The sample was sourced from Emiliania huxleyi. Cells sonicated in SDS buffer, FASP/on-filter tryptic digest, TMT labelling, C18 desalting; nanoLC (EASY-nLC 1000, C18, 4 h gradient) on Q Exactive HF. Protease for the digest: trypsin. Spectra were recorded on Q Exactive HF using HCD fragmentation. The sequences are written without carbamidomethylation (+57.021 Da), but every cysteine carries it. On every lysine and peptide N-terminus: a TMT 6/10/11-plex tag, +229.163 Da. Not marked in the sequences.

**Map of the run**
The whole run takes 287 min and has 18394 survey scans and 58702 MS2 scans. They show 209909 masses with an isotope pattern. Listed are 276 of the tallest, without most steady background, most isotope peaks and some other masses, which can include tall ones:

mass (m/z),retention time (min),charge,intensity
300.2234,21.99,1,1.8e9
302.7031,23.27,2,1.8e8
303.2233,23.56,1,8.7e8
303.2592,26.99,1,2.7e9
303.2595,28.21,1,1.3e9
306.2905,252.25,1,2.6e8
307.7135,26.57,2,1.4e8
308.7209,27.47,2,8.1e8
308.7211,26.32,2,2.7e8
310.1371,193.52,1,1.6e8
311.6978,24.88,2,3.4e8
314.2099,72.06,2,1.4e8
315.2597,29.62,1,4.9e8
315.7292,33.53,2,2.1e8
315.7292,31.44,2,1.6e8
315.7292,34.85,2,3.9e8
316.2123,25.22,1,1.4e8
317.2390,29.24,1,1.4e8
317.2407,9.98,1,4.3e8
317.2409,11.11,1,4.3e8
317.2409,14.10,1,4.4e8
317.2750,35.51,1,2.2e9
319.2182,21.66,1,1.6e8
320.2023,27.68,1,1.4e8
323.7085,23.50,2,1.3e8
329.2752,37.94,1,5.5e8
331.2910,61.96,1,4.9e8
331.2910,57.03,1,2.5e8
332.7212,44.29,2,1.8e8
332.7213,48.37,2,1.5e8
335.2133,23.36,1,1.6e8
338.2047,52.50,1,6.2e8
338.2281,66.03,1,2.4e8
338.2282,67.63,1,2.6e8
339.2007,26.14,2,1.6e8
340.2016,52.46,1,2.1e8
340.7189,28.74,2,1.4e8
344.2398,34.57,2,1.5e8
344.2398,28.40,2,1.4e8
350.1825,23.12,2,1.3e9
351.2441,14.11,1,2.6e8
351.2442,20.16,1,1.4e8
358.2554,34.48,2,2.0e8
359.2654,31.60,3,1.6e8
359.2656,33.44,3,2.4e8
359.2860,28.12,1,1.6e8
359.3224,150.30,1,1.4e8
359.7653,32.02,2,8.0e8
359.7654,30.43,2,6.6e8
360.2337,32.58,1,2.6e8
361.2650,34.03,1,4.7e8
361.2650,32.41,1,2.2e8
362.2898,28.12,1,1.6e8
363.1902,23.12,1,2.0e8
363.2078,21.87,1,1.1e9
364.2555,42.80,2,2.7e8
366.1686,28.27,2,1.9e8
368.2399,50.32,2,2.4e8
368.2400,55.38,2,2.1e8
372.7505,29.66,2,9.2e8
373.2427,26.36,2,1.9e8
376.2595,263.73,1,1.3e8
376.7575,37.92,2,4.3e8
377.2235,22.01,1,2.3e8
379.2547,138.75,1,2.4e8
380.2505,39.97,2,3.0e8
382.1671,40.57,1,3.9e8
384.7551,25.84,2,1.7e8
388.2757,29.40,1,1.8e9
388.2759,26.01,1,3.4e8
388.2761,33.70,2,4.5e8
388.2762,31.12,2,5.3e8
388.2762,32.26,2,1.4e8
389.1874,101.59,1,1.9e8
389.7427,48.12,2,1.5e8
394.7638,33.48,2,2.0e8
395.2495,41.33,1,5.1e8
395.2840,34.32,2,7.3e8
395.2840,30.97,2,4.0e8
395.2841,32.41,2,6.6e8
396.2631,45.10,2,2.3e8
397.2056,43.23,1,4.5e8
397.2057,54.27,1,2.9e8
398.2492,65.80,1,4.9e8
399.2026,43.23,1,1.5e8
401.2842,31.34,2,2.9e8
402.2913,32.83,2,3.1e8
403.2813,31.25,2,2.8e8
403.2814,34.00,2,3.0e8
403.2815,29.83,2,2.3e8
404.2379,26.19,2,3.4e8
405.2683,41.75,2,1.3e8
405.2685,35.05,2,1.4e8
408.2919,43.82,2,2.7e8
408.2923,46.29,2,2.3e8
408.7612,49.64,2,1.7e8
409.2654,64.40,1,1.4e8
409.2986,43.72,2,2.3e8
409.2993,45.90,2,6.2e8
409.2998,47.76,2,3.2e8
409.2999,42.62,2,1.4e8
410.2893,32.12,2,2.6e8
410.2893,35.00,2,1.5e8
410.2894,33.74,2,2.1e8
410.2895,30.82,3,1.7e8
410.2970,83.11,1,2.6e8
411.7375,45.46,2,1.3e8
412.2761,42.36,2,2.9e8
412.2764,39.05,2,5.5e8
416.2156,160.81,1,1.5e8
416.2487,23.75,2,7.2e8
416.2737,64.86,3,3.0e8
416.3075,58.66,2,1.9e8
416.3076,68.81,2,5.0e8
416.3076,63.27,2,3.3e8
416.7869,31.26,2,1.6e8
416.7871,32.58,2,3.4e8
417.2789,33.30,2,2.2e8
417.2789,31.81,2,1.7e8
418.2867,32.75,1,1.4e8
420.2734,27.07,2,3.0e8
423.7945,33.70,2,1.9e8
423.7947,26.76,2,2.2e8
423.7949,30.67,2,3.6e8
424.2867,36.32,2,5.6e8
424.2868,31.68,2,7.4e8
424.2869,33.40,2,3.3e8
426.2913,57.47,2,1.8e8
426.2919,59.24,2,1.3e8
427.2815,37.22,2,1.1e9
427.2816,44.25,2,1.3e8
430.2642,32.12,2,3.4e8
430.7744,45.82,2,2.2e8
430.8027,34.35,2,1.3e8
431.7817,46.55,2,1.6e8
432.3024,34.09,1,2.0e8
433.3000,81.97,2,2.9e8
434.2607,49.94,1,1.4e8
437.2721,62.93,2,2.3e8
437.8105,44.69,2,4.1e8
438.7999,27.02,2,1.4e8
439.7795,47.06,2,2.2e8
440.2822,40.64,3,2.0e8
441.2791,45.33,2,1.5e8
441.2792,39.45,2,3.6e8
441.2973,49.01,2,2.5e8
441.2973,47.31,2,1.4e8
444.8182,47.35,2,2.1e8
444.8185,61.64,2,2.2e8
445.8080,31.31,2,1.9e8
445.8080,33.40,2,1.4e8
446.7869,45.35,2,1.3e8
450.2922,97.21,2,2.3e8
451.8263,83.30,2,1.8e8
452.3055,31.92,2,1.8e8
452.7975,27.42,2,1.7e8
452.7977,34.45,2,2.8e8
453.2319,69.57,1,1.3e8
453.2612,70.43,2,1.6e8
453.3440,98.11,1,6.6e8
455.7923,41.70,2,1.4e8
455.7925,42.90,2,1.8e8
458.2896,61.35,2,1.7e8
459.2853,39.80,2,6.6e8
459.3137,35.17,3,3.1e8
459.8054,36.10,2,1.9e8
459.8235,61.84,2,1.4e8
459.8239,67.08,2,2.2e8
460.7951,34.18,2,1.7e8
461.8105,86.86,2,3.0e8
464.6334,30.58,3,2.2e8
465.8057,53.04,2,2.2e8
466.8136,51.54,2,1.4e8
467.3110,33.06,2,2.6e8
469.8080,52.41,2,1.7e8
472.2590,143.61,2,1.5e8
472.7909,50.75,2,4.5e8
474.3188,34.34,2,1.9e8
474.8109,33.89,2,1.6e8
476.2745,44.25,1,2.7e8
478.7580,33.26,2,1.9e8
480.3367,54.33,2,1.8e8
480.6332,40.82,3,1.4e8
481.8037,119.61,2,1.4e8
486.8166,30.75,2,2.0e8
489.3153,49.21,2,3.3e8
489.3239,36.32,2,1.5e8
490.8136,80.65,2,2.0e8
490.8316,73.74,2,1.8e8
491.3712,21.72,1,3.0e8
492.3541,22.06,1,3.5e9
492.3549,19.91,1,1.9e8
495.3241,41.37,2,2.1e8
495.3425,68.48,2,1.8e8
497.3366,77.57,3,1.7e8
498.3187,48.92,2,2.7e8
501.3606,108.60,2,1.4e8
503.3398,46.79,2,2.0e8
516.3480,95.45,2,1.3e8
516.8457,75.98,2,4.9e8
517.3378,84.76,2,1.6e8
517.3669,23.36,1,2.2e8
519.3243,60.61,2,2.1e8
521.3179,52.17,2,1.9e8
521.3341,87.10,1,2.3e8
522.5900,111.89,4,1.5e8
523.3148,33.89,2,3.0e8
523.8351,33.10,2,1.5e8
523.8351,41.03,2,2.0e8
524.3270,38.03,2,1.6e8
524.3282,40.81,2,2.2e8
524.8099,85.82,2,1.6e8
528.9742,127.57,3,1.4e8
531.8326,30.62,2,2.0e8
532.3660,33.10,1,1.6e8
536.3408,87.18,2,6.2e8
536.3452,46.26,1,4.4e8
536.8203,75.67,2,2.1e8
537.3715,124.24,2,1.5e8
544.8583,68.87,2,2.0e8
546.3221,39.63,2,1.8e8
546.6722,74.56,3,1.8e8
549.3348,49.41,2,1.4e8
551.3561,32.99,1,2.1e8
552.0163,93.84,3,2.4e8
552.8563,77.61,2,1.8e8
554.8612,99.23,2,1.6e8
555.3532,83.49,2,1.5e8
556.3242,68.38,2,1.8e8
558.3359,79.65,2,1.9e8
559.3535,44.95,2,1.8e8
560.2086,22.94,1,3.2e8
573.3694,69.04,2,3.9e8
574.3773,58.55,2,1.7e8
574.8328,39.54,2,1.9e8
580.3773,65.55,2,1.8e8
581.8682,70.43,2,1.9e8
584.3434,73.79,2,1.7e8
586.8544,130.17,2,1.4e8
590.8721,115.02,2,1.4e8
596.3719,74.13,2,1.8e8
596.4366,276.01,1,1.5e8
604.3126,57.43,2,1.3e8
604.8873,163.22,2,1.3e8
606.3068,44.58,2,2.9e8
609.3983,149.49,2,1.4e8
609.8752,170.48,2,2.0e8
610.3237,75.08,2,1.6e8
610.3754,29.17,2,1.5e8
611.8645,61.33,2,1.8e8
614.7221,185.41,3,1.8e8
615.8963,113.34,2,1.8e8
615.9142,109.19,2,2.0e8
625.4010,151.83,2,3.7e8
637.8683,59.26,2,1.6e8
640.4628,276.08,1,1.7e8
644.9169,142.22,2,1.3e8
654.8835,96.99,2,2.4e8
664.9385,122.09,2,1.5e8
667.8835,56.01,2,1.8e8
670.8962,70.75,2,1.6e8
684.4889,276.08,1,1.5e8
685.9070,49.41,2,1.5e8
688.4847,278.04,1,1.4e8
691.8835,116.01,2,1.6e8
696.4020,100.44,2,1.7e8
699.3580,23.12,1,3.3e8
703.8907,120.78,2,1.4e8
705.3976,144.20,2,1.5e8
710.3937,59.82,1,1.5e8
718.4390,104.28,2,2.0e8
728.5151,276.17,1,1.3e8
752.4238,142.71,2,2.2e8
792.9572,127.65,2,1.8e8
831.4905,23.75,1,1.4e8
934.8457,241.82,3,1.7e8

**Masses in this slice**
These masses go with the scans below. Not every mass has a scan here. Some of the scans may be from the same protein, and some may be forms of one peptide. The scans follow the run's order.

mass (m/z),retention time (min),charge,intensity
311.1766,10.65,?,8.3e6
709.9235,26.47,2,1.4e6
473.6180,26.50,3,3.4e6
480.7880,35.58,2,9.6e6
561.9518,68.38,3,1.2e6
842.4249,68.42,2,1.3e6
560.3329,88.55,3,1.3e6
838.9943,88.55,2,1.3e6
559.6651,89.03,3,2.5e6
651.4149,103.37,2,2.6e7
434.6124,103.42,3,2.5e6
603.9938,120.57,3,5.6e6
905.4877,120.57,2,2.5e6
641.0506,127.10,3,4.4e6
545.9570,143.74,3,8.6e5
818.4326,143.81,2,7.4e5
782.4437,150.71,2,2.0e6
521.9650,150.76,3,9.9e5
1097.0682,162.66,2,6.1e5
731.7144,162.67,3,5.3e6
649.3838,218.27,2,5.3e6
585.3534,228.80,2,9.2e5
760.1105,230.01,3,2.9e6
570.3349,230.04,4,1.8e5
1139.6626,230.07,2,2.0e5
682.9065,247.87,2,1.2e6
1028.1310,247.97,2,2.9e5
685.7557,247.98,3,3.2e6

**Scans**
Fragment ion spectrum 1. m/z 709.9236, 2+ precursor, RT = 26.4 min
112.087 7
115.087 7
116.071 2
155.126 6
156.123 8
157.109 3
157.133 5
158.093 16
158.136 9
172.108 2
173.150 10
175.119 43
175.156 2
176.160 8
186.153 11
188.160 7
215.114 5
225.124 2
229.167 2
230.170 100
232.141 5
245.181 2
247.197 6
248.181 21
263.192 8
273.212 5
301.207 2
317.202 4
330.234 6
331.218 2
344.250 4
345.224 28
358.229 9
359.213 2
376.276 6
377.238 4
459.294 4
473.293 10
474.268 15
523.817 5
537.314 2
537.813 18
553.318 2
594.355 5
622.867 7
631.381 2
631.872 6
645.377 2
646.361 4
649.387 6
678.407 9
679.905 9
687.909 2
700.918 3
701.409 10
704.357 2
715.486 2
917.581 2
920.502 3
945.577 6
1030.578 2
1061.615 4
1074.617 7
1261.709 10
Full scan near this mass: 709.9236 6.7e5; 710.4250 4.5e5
Matches:
  QKTEELGR - 0.99
Source protein: Acetyl-CoA carboxylase (EHUX00137_LOCUS42096, A0A7S3X210)
What each peak is:
112.087: Imm-R-NH3
157.109: y1-H2O+
158.093: y1-NH3+
175.119: y1+
215.114: y2-NH3+
230.170: cleaved tag
232.141: y2+
330.234: a1+
345.224: y3+
358.229: b1+
473.293: b4++
474.268: y4+
537.813: b5++
594.355: b6++
622.867: b7++
700.918: prec-H2O++
701.409: prec-NH3++
704.357: y6+
715.486: b2+
917.581: a4+
945.577: b4+
1061.615: y7+
1074.617: b5+

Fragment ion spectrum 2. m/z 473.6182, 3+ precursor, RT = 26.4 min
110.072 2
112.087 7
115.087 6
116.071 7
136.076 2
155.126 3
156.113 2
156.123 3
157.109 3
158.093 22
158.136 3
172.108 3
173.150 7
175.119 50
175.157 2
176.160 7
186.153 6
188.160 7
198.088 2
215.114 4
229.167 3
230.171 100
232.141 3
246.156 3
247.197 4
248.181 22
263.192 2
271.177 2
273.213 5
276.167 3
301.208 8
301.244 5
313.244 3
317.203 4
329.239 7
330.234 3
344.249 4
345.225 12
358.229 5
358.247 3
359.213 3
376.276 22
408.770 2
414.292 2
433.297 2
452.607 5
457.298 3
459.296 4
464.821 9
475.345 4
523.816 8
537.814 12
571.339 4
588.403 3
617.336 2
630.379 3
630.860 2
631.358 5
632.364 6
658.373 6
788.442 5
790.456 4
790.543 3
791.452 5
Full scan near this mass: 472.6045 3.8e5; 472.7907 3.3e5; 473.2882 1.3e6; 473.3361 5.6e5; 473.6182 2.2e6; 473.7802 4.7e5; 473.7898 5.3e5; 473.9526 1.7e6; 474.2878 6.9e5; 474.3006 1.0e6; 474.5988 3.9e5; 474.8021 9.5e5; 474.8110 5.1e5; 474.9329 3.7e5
The same neutral mass as scan 1, at another charge and at about the same time. The peaks in common include that scan's b1+, b5++, y1+, y2+ and y3+.
Matches:
  QKTEELGR - 0.98
Source protein: Acetyl-CoA carboxylase (EHUX00137_LOCUS42096, A0A7S3X210)
What each peak is:
112.087: Imm-R-NH3
157.109: y1-H2O+
158.093: y1-NH3+
175.119: y1+
215.114: y2-NH3+
230.171: cleaved tag
232.141: y2+
330.234: a1+
345.225: y3+
358.229: b1+
358.247: b2++
408.770: b3++
537.814: b5++

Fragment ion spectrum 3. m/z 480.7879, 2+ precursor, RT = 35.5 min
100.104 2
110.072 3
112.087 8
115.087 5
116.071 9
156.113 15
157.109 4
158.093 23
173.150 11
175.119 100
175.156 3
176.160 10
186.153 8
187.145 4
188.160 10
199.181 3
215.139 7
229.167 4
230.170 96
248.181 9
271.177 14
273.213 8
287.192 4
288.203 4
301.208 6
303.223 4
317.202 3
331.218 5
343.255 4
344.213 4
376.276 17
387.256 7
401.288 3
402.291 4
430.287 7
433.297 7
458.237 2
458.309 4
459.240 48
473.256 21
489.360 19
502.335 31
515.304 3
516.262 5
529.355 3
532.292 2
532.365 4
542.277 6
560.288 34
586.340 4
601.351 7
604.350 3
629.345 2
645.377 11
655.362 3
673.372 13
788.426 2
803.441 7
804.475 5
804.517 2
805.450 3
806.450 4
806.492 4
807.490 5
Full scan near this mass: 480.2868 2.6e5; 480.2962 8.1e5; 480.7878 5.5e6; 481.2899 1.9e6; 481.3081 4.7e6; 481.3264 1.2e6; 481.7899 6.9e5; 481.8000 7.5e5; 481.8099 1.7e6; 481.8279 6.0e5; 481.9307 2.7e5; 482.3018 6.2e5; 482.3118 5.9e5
Matches:
  GGDTLIR - 0.90
Source protein: Acetyl-CoA carboxylase (EHUX00137_LOCUS42096, A0A7S3X210)
What each peak is:
112.087: Imm-R-NH3
157.109: y1-H2O+
158.093: y1-NH3+
175.119: y1+
187.145: internal TL-CO
215.139: internal TL
230.170: cleaved tag
271.177: y2-NH3+
287.192: b1+
288.203: y2+
344.213: b2+
401.288: y3+
459.240: b3+
502.335: y4+
532.292: a4+
542.277: b4-H2O+
560.288: b4+
645.377: a5+
655.362: b5-H2O+
673.372: b5+

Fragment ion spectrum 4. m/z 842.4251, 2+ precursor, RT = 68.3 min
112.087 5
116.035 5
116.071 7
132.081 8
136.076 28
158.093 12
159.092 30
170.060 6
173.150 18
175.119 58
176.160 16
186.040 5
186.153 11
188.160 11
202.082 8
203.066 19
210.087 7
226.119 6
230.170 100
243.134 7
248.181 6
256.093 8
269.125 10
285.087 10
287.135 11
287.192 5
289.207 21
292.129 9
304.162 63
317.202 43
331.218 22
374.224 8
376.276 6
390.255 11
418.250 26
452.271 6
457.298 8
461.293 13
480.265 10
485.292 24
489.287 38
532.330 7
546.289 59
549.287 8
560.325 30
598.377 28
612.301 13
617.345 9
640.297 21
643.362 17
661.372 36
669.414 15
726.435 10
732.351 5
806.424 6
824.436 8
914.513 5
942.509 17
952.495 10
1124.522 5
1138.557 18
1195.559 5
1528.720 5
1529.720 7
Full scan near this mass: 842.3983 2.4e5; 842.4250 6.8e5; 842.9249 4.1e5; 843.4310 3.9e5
Matches:
  STAATYQADLEER - 0.99
Source protein: Acetyl-CoA carboxylase (EHUX00137_LOCUS42096, A0A7S3X210)
What each peak is:
112.087: Imm-R-NH3
136.076: Imm-Y
158.093: y1-NH3+
175.119: y1+
230.170: cleaved tag
243.134: internal LE
287.135: y2-NH3+
289.207: a1+
292.129: internal YQ
304.162: y2+
317.202: b1+
390.255: a2+
418.250: b2+
461.293: a3+
489.287: b3+
532.330: a4+
546.289: y4+
560.325: b4+
643.362: b5-H2O+
661.372: b5+
732.351: y6+
806.424: b6-H2O+
824.436: b6+
952.495: b7+
1124.522: y9+
1138.557: b9+
1195.559: y10+

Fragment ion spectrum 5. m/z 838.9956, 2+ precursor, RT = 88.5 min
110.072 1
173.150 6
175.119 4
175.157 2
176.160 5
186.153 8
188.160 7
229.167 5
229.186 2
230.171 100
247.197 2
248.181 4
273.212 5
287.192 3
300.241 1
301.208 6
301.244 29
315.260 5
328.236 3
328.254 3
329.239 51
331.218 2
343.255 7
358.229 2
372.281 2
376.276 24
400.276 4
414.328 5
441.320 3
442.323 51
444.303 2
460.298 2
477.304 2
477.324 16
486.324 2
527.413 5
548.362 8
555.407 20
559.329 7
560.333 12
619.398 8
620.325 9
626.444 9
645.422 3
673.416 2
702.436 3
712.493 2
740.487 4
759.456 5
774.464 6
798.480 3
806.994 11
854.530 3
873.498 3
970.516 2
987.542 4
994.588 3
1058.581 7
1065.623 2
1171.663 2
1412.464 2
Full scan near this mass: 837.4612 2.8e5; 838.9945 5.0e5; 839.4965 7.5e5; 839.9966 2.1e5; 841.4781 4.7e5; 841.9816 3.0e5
Matches:
  VLIANNGM(ox)AATK - 0.99
Source protein: Acetyl-CoA carboxylase (EHUX00137_LOCUS42096, A0A7S3X210)
What each peak is:
230.171: cleaved tag
301.244: a1+
329.239: b1+
376.276: y1+
414.328: a2+
442.323: b2+
460.298: y2-NH3+
477.324: y2+
527.413: a3+
548.362: y3+
555.407: b3+
619.398: y4+
626.444: b4+
702.436: y5-CH4SO+
712.493: a5+
740.487: b5+
759.456: y6-CH4SO+
806.994: prec-CH4SO++
854.530: b6+
873.498: y7-CH4SO+
987.542: y8-CH4SO+
994.588: b8-CH4SO+
1058.581: b8+
1065.623: b9-CH4SO+
1171.663: y10-CH4SO+

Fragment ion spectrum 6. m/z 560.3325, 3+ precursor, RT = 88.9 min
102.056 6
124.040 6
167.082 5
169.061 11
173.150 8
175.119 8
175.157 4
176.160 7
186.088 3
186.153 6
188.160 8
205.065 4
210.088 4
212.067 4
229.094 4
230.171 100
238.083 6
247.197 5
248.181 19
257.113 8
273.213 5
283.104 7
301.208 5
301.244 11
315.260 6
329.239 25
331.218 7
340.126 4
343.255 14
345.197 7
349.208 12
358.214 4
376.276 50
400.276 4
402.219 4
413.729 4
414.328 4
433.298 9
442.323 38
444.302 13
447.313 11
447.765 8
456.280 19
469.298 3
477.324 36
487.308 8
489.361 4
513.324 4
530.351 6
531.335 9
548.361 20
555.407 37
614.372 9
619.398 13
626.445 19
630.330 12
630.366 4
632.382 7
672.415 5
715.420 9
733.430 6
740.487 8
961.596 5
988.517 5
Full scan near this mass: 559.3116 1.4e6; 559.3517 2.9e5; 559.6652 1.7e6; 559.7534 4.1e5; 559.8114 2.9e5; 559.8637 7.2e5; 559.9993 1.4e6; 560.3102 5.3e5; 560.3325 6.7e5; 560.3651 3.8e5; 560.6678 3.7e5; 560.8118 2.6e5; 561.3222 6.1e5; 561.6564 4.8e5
Matches:
  VLIANNGM(ox)AATK selected as M+2 - 0.99
Source protein: Acetyl-CoA carboxylase (EHUX00137_LOCUS42096, A0A7S3X210)
What each peak is:
230.171: cleaved tag
301.244: a1+
329.239: b1+
376.276: y1+
414.328: a2+
442.323: b2+
477.324: y2+
530.351: y3-H2O+
531.335: y3-NH3+
548.361: y3+
555.407: b3+
619.398: y4+
626.445: b4+
740.487: b5+

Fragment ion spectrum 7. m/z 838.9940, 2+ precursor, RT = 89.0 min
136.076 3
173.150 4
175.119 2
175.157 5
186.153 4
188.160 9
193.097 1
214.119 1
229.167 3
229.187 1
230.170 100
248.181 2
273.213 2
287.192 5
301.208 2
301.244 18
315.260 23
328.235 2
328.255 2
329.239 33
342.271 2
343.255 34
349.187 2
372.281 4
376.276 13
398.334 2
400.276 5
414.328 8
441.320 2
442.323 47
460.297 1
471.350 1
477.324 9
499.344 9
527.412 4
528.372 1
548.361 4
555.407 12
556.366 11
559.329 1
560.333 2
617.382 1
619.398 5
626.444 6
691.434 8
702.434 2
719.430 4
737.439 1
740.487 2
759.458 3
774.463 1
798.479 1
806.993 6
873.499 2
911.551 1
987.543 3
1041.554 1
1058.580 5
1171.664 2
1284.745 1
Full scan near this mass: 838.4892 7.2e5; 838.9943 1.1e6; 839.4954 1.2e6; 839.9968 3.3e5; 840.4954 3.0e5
Same precursor as scan 5. Shared peaks include scan 5's b3+, b4+, b5+, b8+, y1+, y2+, y3+ and y4+.
Matches:
  VLIANNGM(ox)AATK - 0.99
Source protein: Acetyl-CoA carboxylase (EHUX00137_LOCUS42096, A0A7S3X210)
What each peak is:
230.170: cleaved tag
301.244: a1+
329.239: b1+
376.276: y1+
414.328: a2+
442.323: b2+
460.297: y2-NH3+
477.324: y2+
527.412: a3+
548.361: y3+
555.407: b3+
619.398: y4+
626.444: b4+
702.434: y5-CH4SO+
740.487: b5+
759.458: y6-CH4SO+
806.993: prec-CH4SO++
873.499: y7-CH4SO+
911.551: b7+
987.543: y8-CH4SO+
1041.554: b8-NH3+
1058.580: b8+
1171.664: y10-CH4SO+
1284.745: y11-CH4SO+

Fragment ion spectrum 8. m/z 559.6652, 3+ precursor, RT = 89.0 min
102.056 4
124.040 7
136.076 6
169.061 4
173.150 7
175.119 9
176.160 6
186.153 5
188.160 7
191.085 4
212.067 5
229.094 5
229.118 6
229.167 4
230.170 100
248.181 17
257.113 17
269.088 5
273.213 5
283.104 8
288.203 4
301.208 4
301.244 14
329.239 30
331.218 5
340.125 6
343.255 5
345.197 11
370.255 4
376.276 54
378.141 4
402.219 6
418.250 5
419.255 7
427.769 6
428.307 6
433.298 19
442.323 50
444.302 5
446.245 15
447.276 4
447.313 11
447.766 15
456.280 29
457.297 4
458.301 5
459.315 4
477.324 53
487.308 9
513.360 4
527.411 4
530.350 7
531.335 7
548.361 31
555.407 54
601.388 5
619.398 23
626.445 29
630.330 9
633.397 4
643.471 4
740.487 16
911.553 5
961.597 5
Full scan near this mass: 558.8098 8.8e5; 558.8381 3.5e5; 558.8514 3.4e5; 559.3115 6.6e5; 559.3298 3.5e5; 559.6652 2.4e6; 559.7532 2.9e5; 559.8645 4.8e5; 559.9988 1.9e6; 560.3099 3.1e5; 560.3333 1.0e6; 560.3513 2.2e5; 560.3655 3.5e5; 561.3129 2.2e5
The same neutral mass as scan 7, in a different charge state and at about the same time. Shared peaks include scan 7's b3+, b4+, b5+, b7+, y1+, y2+, y3+ and y4+.
Matches:
  VLIANNGM(ox)AATK - 0.99
Source protein: Acetyl-CoA carboxylase (EHUX00137_LOCUS42096, A0A7S3X210)
What each peak is:
229.094: internal NN
230.170: cleaved tag
301.244: a1+
329.239: b1+
376.276: y1+
442.323: b2+
459.315: y2-H2O+
477.324: y2+
527.411: a3+
530.350: y3-H2O+
531.335: y3-NH3+
548.361: y3+
555.407: b3+
601.388: y4-H2O+
619.398: y4+
626.445: b4+
740.487: b5+
911.553: b7+

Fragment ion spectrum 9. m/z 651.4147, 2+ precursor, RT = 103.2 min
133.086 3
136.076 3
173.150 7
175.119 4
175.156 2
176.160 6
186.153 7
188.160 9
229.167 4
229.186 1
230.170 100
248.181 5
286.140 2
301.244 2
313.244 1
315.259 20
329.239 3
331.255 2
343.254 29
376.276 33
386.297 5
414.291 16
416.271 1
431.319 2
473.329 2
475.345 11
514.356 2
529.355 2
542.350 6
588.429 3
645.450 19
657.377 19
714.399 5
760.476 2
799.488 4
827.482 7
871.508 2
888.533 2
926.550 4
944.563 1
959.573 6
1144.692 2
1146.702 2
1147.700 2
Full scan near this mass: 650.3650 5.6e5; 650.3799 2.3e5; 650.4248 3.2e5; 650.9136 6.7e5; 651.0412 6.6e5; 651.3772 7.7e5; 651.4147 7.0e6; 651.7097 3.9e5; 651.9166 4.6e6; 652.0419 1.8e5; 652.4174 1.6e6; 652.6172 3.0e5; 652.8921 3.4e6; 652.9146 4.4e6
Matches:
  LAQDGLVK - 0.99
Source protein: a variant or close relative of Acetyl-CoA carboxylase (EHUX00137_LOCUS42096, A0A7S3X210)
What each peak is:
230.170: cleaved tag
286.140: internal DGL
315.259: a1+
343.254: b1+
376.276: y1+
386.297: a2+
414.291: b2+
475.345: y2+
514.356: a3+
542.350: b3+
588.429: y3+
645.450: y4+
657.377: b4+
714.399: b5+
760.476: y5+
799.488: a6+
827.482: b6+
871.508: y6-NH3+
888.533: y6+
926.550: b7+
959.573: y7+

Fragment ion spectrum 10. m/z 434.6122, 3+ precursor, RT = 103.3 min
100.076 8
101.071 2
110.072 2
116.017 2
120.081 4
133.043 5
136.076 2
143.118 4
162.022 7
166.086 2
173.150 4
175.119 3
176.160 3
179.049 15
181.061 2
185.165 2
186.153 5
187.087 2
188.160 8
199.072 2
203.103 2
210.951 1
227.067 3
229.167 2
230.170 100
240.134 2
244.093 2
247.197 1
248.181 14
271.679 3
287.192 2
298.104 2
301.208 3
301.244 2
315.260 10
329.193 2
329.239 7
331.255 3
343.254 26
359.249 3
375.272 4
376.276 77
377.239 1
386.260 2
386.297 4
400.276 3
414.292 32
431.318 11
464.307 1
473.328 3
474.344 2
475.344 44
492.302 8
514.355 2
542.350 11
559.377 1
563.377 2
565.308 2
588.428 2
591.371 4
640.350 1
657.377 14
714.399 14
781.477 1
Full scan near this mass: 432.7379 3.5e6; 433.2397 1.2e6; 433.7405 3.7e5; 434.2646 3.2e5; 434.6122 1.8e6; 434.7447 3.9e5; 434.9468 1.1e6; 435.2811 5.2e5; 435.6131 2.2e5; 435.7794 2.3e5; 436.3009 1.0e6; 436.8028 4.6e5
Same neutral mass as scan 9, in a different charge state and at about the same time. Shared peaks include scan 9's b1+, b2+, b3+, b4+, b5+, y1+, y2+ and y3+.
Matches:
  LAQDGLVK - 0.99
Source protein: a variant or close relative of Acetyl-CoA carboxylase (EHUX00137_LOCUS42096, A0A7S3X210)
What each peak is:
101.071: Imm-Q
230.170: cleaved tag
244.093: internal QD
315.260: a1+
343.254: b1+
359.249: y1-NH3+
376.276: y1+
386.297: a2+
414.292: b2+
475.344: y2+
514.355: a3+
542.350: b3+
588.428: y3+
640.350: b4-NH3+
657.377: b4+
714.399: b5+

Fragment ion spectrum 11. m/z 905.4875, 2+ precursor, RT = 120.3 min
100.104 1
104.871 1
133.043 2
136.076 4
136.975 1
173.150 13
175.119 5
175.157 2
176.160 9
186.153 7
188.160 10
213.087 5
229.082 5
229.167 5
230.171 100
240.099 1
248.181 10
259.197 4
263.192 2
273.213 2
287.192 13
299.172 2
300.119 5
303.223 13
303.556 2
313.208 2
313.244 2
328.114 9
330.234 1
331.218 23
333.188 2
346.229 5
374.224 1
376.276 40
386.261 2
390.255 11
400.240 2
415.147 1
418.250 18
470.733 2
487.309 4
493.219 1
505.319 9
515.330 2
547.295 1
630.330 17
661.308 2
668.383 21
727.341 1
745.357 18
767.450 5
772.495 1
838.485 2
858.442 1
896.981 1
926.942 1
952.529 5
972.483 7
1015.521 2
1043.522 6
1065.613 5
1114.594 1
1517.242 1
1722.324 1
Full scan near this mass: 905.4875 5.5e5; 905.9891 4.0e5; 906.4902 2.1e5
Matches:
  TSPDDLNAVYEK - 0.99
Source protein: a variant or close relative of Acetyl-CoA carboxylase (EHUX00137_LOCUS42096, A0A7S3X210)
What each peak is:
136.076: Imm-Y
213.087: internal PD
230.171: cleaved tag
299.172: internal LNA
300.119: internal SPD
303.223: a1+
328.114: internal PDD
331.218: b1+
376.276: y1+
390.255: a2+
400.240: b2-H2O+
415.147: internal SPDD
418.250: b2+
487.309: a3+
505.319: y2+
630.330: b4+
668.383: y3+
727.341: b5-H2O+
745.357: b5+
767.450: y4+
838.485: y5+
858.442: b6+
896.981: prec-NH3++
952.529: y6+
972.483: b7+
1015.521: a8+
1043.522: b8+
1065.613: y7+

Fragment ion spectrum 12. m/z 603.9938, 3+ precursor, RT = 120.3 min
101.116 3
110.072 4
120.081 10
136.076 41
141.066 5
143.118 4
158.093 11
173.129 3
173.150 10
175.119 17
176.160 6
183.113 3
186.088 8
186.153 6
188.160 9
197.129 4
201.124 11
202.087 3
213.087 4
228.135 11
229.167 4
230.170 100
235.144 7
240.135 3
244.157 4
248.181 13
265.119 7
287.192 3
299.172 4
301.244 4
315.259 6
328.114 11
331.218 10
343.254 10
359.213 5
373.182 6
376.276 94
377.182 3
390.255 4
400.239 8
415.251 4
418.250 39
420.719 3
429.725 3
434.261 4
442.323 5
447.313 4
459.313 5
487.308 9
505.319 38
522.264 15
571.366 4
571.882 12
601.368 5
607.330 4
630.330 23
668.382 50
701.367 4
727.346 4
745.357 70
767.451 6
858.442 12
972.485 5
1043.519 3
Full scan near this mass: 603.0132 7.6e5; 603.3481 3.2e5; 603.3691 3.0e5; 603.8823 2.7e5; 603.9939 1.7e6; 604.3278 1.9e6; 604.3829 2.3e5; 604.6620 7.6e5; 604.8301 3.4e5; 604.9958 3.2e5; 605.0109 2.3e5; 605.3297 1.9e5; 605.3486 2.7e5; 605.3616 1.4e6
Same neutral mass as scan 11, in a different charge state and at about the same time. Shared peaks include that scan's b5+, b6+, b7+, b8+, y1+, y2+, y3+ and y4+.
Matches:
  TSPDDLNAVYEK - 0.99
Source protein: a variant or close relative of Acetyl-CoA carboxylase (EHUX00137_LOCUS42096, A0A7S3X210)
What each peak is:
136.076: Imm-Y
158.093: internal NA-CO
186.088: internal NA
213.087: internal PD
228.135: internal LN
230.170: cleaved tag
244.157: y2-H2O++
299.172: internal LNA
328.114: internal PDD
331.218: b1+
376.276: y1+
390.255: a2+
400.239: b2-H2O+
418.250: b2+
487.308: a3+
505.319: y2+
630.330: b4+
668.382: y3+
727.346: b5-H2O+
745.357: b5+
767.451: y4+
858.442: b6+
972.485: b7+
1043.519: b8+

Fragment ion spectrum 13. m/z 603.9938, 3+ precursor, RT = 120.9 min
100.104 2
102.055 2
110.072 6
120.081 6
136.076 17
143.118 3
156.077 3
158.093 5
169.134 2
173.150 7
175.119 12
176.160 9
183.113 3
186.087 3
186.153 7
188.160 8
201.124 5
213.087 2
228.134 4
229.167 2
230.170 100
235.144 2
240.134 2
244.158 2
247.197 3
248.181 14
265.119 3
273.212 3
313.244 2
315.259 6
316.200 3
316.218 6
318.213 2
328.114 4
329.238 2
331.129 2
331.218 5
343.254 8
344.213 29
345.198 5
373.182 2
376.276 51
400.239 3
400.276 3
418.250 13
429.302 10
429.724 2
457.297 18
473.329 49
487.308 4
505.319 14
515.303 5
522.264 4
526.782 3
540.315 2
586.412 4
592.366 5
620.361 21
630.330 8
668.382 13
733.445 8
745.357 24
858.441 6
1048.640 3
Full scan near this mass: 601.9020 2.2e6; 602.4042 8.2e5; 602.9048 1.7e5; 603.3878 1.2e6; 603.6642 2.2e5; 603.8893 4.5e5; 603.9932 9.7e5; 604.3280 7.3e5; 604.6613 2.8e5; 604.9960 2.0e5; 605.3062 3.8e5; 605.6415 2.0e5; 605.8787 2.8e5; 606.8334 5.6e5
Same precursor as scan 12. Recurring here: that scan's b1+, b2+, b4+, b5+, b6+, y1+, y2+ and y3+.
Matches:
  TSPDDLNAVYEK - 0.99
Source protein: a variant or close relative of Acetyl-CoA carboxylase (EHUX00137_LOCUS42096, A0A7S3X210)
What each peak is:
102.055: Imm-E
136.076: Imm-Y
230.170: cleaved tag
244.158: y2-H2O++
328.114: internal PDD
331.218: b1+
376.276: y1+
400.239: b2-H2O+
418.250: b2+
487.308: a3+
505.319: y2+
515.303: b3+
630.330: b4+
668.382: y3+
745.357: b5+
858.441: b6+

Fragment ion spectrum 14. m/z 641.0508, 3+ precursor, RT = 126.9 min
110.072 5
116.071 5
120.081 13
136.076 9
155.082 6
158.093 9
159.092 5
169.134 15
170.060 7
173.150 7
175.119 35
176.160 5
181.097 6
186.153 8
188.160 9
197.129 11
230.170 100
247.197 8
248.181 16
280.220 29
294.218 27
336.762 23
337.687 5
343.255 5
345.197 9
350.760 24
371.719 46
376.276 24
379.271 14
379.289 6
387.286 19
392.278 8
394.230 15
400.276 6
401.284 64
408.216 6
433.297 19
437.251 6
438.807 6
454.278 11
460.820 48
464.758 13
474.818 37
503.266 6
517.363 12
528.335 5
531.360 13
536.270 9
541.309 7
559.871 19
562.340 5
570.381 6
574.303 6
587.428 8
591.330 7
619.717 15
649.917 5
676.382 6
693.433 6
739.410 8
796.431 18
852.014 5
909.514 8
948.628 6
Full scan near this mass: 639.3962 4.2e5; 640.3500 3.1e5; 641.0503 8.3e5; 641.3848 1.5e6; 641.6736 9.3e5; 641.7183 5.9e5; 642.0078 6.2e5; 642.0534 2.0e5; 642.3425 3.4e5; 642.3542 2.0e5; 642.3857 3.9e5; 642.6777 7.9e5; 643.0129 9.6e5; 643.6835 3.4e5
Matches:
  KITFIGPTSPVM(ox)R - 0.99
Source protein: Acetyl-CoA carboxylase (EHUX00137_LOCUS42096, A0A7S3X210)
What each peak is:
120.081: Imm-F
158.093: y1-NH3+
175.119: y1+
230.170: cleaved tag
294.218: b1++
350.760: b2++
392.278: b3-H2O++
401.284: b3++
454.278: y4-CH4SO+
474.818: b4++
531.360: b5++
541.309: y5-CH4SO+
559.871: b6++
587.428: b1+
619.717: prec-CH4SO+++
649.917: b8-H2O++
693.433: b9-H2O++
739.410: y7-CH4SO+
796.431: y8-CH4SO+
909.514: y9-CH4SO+
948.628: b4+

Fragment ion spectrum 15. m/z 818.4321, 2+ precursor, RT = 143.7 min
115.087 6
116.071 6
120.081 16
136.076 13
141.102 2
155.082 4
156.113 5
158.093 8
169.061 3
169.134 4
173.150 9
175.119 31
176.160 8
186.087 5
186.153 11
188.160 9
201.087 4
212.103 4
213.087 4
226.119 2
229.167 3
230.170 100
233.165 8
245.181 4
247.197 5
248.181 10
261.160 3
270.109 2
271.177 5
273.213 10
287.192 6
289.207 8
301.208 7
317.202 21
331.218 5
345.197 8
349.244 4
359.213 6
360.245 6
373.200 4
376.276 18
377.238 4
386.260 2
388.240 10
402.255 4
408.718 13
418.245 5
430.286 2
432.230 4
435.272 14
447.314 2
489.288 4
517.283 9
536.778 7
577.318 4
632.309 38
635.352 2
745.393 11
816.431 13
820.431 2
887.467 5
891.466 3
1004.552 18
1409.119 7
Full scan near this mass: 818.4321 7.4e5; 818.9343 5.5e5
Matches:
  SAEDLAANAEFIR - 0.99
Source protein: Acetyl-CoA carboxylase (EHUX00137_LOCUS42096, A0A7S3X210)
What each peak is:
120.081: Imm-F
158.093: y1-NH3+
175.119: y1+
230.170: cleaved tag
271.177: y2-NH3+
289.207: a1+
317.202: b1+
360.245: a2+
388.240: b2+
418.245: y3-NH3+
435.272: y3+
489.288: a3+
517.283: b3+
632.309: b4+
635.352: y5+
745.393: b5+
816.431: b6+
820.431: y7+
887.467: b7+
891.466: y8+
1004.552: y9+

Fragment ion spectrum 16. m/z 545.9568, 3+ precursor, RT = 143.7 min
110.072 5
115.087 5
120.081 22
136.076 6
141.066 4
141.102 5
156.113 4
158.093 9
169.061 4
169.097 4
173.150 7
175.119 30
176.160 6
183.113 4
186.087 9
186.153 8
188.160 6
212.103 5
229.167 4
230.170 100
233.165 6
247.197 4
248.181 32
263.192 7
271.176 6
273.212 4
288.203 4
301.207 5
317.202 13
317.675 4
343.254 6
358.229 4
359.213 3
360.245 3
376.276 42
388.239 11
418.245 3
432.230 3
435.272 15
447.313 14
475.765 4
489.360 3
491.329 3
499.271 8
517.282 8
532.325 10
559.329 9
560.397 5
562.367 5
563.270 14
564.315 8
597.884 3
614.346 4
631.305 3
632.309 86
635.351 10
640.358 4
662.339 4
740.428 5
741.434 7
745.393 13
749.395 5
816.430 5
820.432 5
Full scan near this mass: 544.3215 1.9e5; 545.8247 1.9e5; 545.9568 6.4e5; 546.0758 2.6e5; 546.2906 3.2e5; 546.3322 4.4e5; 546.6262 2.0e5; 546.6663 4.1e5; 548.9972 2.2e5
The same neutral mass as scan 15, in a different charge state and at about the same time. The peaks in common include scan 15's b3+, b4+, b5+, b6+, y1+, y3+, y5+ and y7+.
Matches:
  SAEDLAANAEFIR - 0.99
Source protein: Acetyl-CoA carboxylase (EHUX00137_LOCUS42096, A0A7S3X210)
What each peak is:
120.081: Imm-F
158.093: y1-NH3+
175.119: y1+
230.170: cleaved tag
271.176: y2-NH3+
288.203: y2+
317.202: b1+
360.245: a2+
388.239: b2+
418.245: y3-NH3+
435.272: y3+
499.271: b3-H2O+
517.282: b3+
564.315: y4+
632.309: b4+
635.351: y5+
745.393: b5+
749.395: y6+
816.430: b6+
820.432: y7+

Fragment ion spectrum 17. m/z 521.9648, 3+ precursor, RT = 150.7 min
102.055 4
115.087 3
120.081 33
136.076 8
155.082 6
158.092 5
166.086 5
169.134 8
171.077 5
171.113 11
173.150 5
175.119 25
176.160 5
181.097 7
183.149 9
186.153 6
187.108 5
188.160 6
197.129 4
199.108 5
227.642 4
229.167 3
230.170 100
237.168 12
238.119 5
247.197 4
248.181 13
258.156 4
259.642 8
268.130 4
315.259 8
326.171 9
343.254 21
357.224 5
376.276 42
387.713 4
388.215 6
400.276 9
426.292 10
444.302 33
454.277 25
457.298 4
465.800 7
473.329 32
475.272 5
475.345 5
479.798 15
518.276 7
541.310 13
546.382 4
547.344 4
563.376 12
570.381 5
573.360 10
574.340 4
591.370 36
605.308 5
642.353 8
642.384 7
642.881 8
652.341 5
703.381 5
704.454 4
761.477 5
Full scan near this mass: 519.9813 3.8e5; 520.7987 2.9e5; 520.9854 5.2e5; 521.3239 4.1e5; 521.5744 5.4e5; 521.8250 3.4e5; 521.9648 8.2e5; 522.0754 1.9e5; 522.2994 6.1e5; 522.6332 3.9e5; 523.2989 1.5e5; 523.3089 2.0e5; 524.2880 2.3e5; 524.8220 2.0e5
Matches:
  ITFIGPTSPVM(ox)R - 0.99
Source protein: Acetyl-CoA carboxylase (EHUX00137_LOCUS42096, A0A7S3X210)
What each peak is:
120.081: Imm-F
158.092: y1-NH3+
175.119: y1+
227.642: y4-CH4SO++
230.170: cleaved tag
258.156: y2-CH4SO+
259.642: y4++
315.259: a1+
343.254: b1+
357.224: y3-CH4SO+
426.292: b2-H2O+
444.302: b2+
454.277: y4-CH4SO+
518.276: y4+
541.310: y5-CH4SO+
563.376: a3+
573.360: b3-H2O+
591.370: b3+
605.308: y5+
642.353: y6-CH4SO+
704.454: b4+
761.477: b5+

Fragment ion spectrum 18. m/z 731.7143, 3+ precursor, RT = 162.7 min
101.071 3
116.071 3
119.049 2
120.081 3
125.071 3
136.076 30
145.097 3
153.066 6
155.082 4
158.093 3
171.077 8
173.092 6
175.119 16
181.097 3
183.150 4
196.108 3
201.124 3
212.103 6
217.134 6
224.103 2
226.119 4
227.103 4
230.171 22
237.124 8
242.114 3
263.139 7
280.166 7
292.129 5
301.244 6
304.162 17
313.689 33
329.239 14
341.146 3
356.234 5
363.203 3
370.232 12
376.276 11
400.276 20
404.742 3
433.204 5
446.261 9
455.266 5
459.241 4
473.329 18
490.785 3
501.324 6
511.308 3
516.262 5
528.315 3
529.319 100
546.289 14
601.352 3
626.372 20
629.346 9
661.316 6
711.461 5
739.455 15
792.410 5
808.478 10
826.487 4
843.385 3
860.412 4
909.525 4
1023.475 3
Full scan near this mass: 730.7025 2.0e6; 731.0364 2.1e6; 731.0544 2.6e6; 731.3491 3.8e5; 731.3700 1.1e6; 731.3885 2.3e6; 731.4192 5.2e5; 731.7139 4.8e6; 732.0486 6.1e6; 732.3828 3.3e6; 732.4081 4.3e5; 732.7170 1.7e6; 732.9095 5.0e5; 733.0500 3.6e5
Compared with scan 4, this peptide measures about 509.29 Da heavier. Shared peaks include that scan's y1+, y2+ and y4+. Moved by the same mass: that scan's b1+ to 826.487 (b6+ here).
Matches:
  VAEPLSTAATYQADLEER - 0.99
Source protein: Acetyl-CoA carboxylase (EHUX00137_LOCUS42096, A0A7S3X210)
What each peak is:
101.071: Imm-Q
136.076: Imm-Y
145.097: internal TA-CO
155.082: internal TA-H2O
158.093: y1-NH3+
173.092: internal TA
175.119: y1+
201.124: internal LS
227.103: internal EP
230.171: cleaved tag
292.129: internal YQ
301.244: a1+
304.162: y2+
329.239: b1+
400.276: b2+
433.204: y3+
501.324: a3+
511.308: b3-H2O+
529.319: b3+
546.289: y4+
626.372: b4+
661.316: y5+
711.461: a5+
739.455: b5+
808.478: b6-H2O+
826.487: b6+
843.385: y7-NH3+
860.412: y7+
909.525: b7-H2O+
1023.475: y8+

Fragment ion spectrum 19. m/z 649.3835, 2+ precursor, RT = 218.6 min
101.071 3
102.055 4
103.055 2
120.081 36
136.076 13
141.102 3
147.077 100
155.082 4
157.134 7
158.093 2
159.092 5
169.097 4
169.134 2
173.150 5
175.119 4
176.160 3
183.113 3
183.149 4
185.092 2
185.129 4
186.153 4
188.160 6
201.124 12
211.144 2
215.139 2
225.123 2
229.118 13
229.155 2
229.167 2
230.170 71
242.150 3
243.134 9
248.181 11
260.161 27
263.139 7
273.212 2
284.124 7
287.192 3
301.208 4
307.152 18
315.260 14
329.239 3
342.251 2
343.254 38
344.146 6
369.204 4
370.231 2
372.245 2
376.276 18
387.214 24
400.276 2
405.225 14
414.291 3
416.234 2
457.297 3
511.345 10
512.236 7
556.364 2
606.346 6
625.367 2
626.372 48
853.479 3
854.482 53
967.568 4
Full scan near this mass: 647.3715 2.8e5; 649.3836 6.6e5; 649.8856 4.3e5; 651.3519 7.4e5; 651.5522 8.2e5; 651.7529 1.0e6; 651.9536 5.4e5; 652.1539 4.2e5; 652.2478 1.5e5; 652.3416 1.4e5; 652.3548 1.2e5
Matches:
  LPADLDLALQ - 0.99
Source protein: a variant or close relative of Acetyl-CoA carboxylase (EHUX00137_LOCUS42096, A0A7S3X210)
What each peak is:
101.071: Imm-Q
141.102: internal PA-CO
147.077: y1+
157.134: internal LA-CO
169.097: internal PA
185.129: internal LA
201.124: internal DL-CO
229.118: internal DL
230.170: cleaved tag
242.150: y2-H2O+
243.134: y2-NH3+
260.161: y2+
284.124: internal PAD
315.260: a1+
343.254: b1+
344.146: internal DLD
511.345: b3+
512.236: internal PADLD
626.372: b4+
854.482: b6+
967.568: b7+

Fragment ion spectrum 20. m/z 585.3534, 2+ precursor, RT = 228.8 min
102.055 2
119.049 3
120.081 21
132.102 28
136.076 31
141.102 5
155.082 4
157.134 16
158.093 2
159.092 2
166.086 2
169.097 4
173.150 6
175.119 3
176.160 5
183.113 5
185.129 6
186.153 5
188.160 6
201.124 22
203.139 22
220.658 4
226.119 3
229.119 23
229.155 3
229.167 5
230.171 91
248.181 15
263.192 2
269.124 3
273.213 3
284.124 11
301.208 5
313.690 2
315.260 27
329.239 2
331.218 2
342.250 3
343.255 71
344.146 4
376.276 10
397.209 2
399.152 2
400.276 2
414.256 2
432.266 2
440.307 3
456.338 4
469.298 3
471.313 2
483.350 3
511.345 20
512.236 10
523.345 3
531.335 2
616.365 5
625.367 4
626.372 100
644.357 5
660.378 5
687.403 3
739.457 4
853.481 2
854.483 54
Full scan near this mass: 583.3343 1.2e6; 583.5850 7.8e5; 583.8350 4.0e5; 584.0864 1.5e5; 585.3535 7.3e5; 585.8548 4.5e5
Compared with scan 19, the neutral mass is about 128.06 Da lighter. Shared peaks include that scan's b1+, b3+, b4+ and b6+. Shifted by that mass: scan 19's y2+ to 132.102 (y1+ here).
Matches:
  LPADLDLAL - 0.99
Source protein: a variant or close relative of Acetyl-CoA carboxylase (EHUX00137_LOCUS42096, A0A7S3X210)
What each peak is:
132.102: y1+
141.102: internal PA-CO
169.097: internal PA
185.129: y2-H2O+
201.124: internal DL-CO
203.139: y2+
229.119: internal DL
230.171: cleaved tag
284.124: internal PAD
315.260: a1+
343.255: b1+
344.146: internal DLD
397.209: internal PADL
440.307: b2+
483.350: a3+
511.345: b3+
512.236: internal PADLD
626.372: b4+
739.457: b5+
854.483: b6+

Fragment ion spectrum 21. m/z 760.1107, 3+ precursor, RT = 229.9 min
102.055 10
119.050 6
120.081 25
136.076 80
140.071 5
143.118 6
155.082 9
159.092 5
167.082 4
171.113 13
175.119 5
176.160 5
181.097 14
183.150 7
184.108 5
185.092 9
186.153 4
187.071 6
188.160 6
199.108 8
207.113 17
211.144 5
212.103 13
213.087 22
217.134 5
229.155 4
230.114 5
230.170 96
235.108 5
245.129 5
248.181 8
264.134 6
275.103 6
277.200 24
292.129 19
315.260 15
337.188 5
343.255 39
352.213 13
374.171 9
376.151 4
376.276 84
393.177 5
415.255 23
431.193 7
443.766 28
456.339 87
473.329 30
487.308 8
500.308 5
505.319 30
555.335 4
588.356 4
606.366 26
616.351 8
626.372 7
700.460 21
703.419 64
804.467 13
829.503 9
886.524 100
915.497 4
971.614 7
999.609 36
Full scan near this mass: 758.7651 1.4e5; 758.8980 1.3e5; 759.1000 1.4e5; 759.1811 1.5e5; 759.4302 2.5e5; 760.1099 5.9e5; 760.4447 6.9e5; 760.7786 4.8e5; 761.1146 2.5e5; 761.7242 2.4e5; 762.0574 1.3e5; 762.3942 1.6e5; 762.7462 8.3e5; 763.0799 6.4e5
Matches:
  ILPFEGLLAYQTPTEK - 0.99
Source protein: a variant or close relative of Acetyl-CoA carboxylase (EHUX00137_LOCUS42096, A0A7S3X210)
What each peak is:
102.055: Imm-E
120.081: Imm-F
136.076: Imm-Y
143.118: internal GL-CO
171.113: internal GL
181.097: internal TP-H2O
183.150: internal LP-CO
187.071: internal EG
199.108: internal TP
207.113: internal AY-CO
211.144: internal LP
212.103: internal QT-H2O
217.134: internal PF-CO
230.114: internal QT
230.170: cleaved tag
235.108: internal AY
245.129: internal PF
264.134: internal YQ-CO
292.129: internal YQ
315.260: a1+
343.255: b1+
352.213: y4++
374.171: internal PFE
376.276: y1+
393.177: internal YQT
431.193: internal PFEG
456.339: b2+
487.308: y2-H2O+
505.319: y2+
588.356: y3-H2O+
606.366: y3+
700.460: b4+
703.419: y4+
804.467: y5+
829.503: b5+
886.524: b6+
915.497: y6-NH3+
971.614: a7+
999.609: b7+

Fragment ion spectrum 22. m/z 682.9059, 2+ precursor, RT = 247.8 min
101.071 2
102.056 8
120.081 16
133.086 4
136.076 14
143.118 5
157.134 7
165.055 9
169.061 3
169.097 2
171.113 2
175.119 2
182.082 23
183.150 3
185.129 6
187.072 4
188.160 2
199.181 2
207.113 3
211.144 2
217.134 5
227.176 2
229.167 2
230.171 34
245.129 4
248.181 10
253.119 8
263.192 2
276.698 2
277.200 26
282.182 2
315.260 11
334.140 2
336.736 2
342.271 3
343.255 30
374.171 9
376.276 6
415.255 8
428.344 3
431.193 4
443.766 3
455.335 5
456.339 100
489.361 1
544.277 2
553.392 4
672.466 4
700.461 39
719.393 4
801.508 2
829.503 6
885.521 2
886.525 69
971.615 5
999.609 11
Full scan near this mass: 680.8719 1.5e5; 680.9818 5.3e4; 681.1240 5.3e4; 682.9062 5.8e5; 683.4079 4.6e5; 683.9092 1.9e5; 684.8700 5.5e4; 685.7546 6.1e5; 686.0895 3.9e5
Relative to scan 21, this peptide measures about 913.51 Da lighter. Shared peaks include that scan's b1+, b2+, b4+, b5+, b6+ and b7+.
Matches:
  ILPFEGLLAY - 0.99
Source protein: a variant or close relative of Acetyl-CoA carboxylase (EHUX00137_LOCUS42096, A0A7S3X210)
What each peak is:
102.056: Imm-E
120.081: Imm-F
136.076: Imm-Y
143.118: internal GL-CO
157.134: internal LA-CO
169.061: internal EG-H2O
171.113: internal GL
182.082: y1+
183.150: internal LP-CO
185.129: internal LA
187.072: internal EG
199.181: internal LL-CO
211.144: internal LP
217.134: internal PF-CO
227.176: internal LL
230.171: cleaved tag
245.129: internal PF
253.119: y2+
315.260: a1+
334.140: internal FEG
343.255: b1+
374.171: internal PFE
428.344: a2+
431.193: internal PFEG
456.339: b2+
544.277: internal PFEGL
553.392: b3+
672.466: a4+
700.461: b4+
801.508: a5+
829.503: b5+
886.525: b6+
971.615: a7+
999.609: b7+

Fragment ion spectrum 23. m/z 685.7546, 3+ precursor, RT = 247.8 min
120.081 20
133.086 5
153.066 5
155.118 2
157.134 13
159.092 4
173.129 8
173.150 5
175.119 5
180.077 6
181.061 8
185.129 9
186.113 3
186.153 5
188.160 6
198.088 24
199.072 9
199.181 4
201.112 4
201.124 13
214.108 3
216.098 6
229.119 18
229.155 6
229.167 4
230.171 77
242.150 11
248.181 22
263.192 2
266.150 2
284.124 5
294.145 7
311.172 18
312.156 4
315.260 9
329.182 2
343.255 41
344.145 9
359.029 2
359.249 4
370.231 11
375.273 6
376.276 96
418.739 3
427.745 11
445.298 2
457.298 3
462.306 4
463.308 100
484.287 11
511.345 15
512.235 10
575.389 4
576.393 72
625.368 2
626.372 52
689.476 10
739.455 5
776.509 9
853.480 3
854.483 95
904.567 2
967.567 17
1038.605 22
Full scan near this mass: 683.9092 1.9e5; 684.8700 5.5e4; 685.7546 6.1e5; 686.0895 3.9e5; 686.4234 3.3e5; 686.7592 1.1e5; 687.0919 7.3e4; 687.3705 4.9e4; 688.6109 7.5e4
Relative to scan 19, the neutral mass is about 757.49 Da heavier. Recurring here: that scan's b1+, b3+, b4+, b6+ and b7+. Shifted by that mass: that scan's y1+ to 904.567 (y6+ here).
Matches:
  LPADLDLALQSILSK - 0.99
Source protein: a variant or close relative of Acetyl-CoA carboxylase (EHUX00137_LOCUS42096, A0A7S3X210)
What each peak is:
157.134: internal LA-CO
173.129: internal SI-CO
185.129: internal LA
198.088: internal QS-H2O
201.124: internal SI
216.098: internal QS
229.119: internal DL
230.171: cleaved tag
242.150: internal LQ
284.124: internal PAD
311.172: internal LQS-H2O
315.260: a1+
329.182: internal LQS
343.255: b1+
344.145: internal DLD
359.249: y1-NH3+
376.276: y1+
445.298: y2-H2O+
463.308: y2+
511.345: b3+
512.235: internal PADLD
576.393: y3+
626.372: b4+
689.476: y4+
739.455: b5+
776.509: y5+
854.483: b6+
904.567: y6+
967.567: b7+
1038.605: b8+

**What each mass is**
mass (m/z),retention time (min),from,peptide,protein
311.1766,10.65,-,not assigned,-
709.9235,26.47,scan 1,QKTEELGR,Acetyl-CoA carboxylase (A0A7S3X210)
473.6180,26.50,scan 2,QKTEELGR,Acetyl-CoA carboxylase (A0A7S3X210)
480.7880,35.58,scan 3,GGDTLIR,Acetyl-CoA carboxylase (A0A7S3X210)
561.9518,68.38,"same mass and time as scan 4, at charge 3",STAATYQADLEER,Acetyl-CoA carboxylase (A0A7S3X210)
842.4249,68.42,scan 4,STAATYQADLEER,Acetyl-CoA carboxylase (A0A7S3X210)
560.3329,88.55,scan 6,VLIANNGM(ox)AATK selected as M+2,Acetyl-CoA carboxylase (A0A7S3X210)
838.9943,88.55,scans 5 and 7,VLIANNGM(ox)AATK,Acetyl-CoA carboxylase (A0A7S3X210)
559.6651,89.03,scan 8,VLIANNGM(ox)AATK,Acetyl-CoA carboxylase (A0A7S3X210)
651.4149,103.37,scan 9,LAQDGLVK,a variant or close relative of Acetyl-CoA carboxylase (A0A7S3X210)
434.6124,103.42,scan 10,LAQDGLVK,a variant or close relative of Acetyl-CoA carboxylase (A0A7S3X210)
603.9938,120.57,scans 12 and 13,TSPDDLNAVYEK,a variant or close relative of Acetyl-CoA carboxylase (A0A7S3X210)
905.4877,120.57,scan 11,TSPDDLNAVYEK,a variant or close relative of Acetyl-CoA carboxylase (A0A7S3X210)
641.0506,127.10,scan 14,KITFIGPTSPVM(ox)R,Acetyl-CoA carboxylase (A0A7S3X210)
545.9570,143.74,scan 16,SAEDLAANAEFIR,Acetyl-CoA carboxylase (A0A7S3X210)
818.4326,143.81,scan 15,SAEDLAANAEFIR,Acetyl-CoA carboxylase (A0A7S3X210)
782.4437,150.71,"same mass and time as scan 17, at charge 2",ITFIGPTSPVM(ox)R,Acetyl-CoA carboxylase (A0A7S3X210)
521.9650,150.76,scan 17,ITFIGPTSPVM(ox)R,Acetyl-CoA carboxylase (A0A7S3X210)
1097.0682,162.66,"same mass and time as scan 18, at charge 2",VAEPLSTAATYQADLEER,Acetyl-CoA carboxylase (A0A7S3X210)
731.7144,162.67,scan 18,VAEPLSTAATYQADLEER,Acetyl-CoA carboxylase (A0A7S3X210)
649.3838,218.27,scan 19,LPADLDLALQ,a variant or close relative of Acetyl-CoA carboxylase (A0A7S3X210)
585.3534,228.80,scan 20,LPADLDLAL,a variant or close relative of Acetyl-CoA carboxylase (A0A7S3X210)
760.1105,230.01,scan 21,ILPFEGLLAYQTPTEK,a variant or close relative of Acetyl-CoA carboxylase (A0A7S3X210)
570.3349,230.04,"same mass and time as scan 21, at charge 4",ILPFEGLLAYQTPTEK,a variant or close relative of Acetyl-CoA carboxylase (A0A7S3X210)
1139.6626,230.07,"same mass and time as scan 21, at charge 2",ILPFEGLLAYQTPTEK,a variant or close relative of Acetyl-CoA carboxylase (A0A7S3X210)
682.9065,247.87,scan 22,ILPFEGLLAY,a variant or close relative of Acetyl-CoA carboxylase (A0A7S3X210)
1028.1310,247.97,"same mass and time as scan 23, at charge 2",LPADLDLALQSILSK,a variant or close relative of Acetyl-CoA carboxylase (A0A7S3X210)
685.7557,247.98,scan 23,LPADLDLALQSILSK,a variant or close relative of Acetyl-CoA carboxylase (A0A7S3X210)

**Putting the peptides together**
- Scans 1, 2, 3, 4, 5, 6, 7, 8, 9, 10, 11, 12, 13, 14, 15, 16, 17, 18, 19, 20, 21, 22 and 23: 15 peptides of Acetyl-CoA carboxylase (EHUX00137_LOCUS42096, A0A7S3X210) or of its close relatives.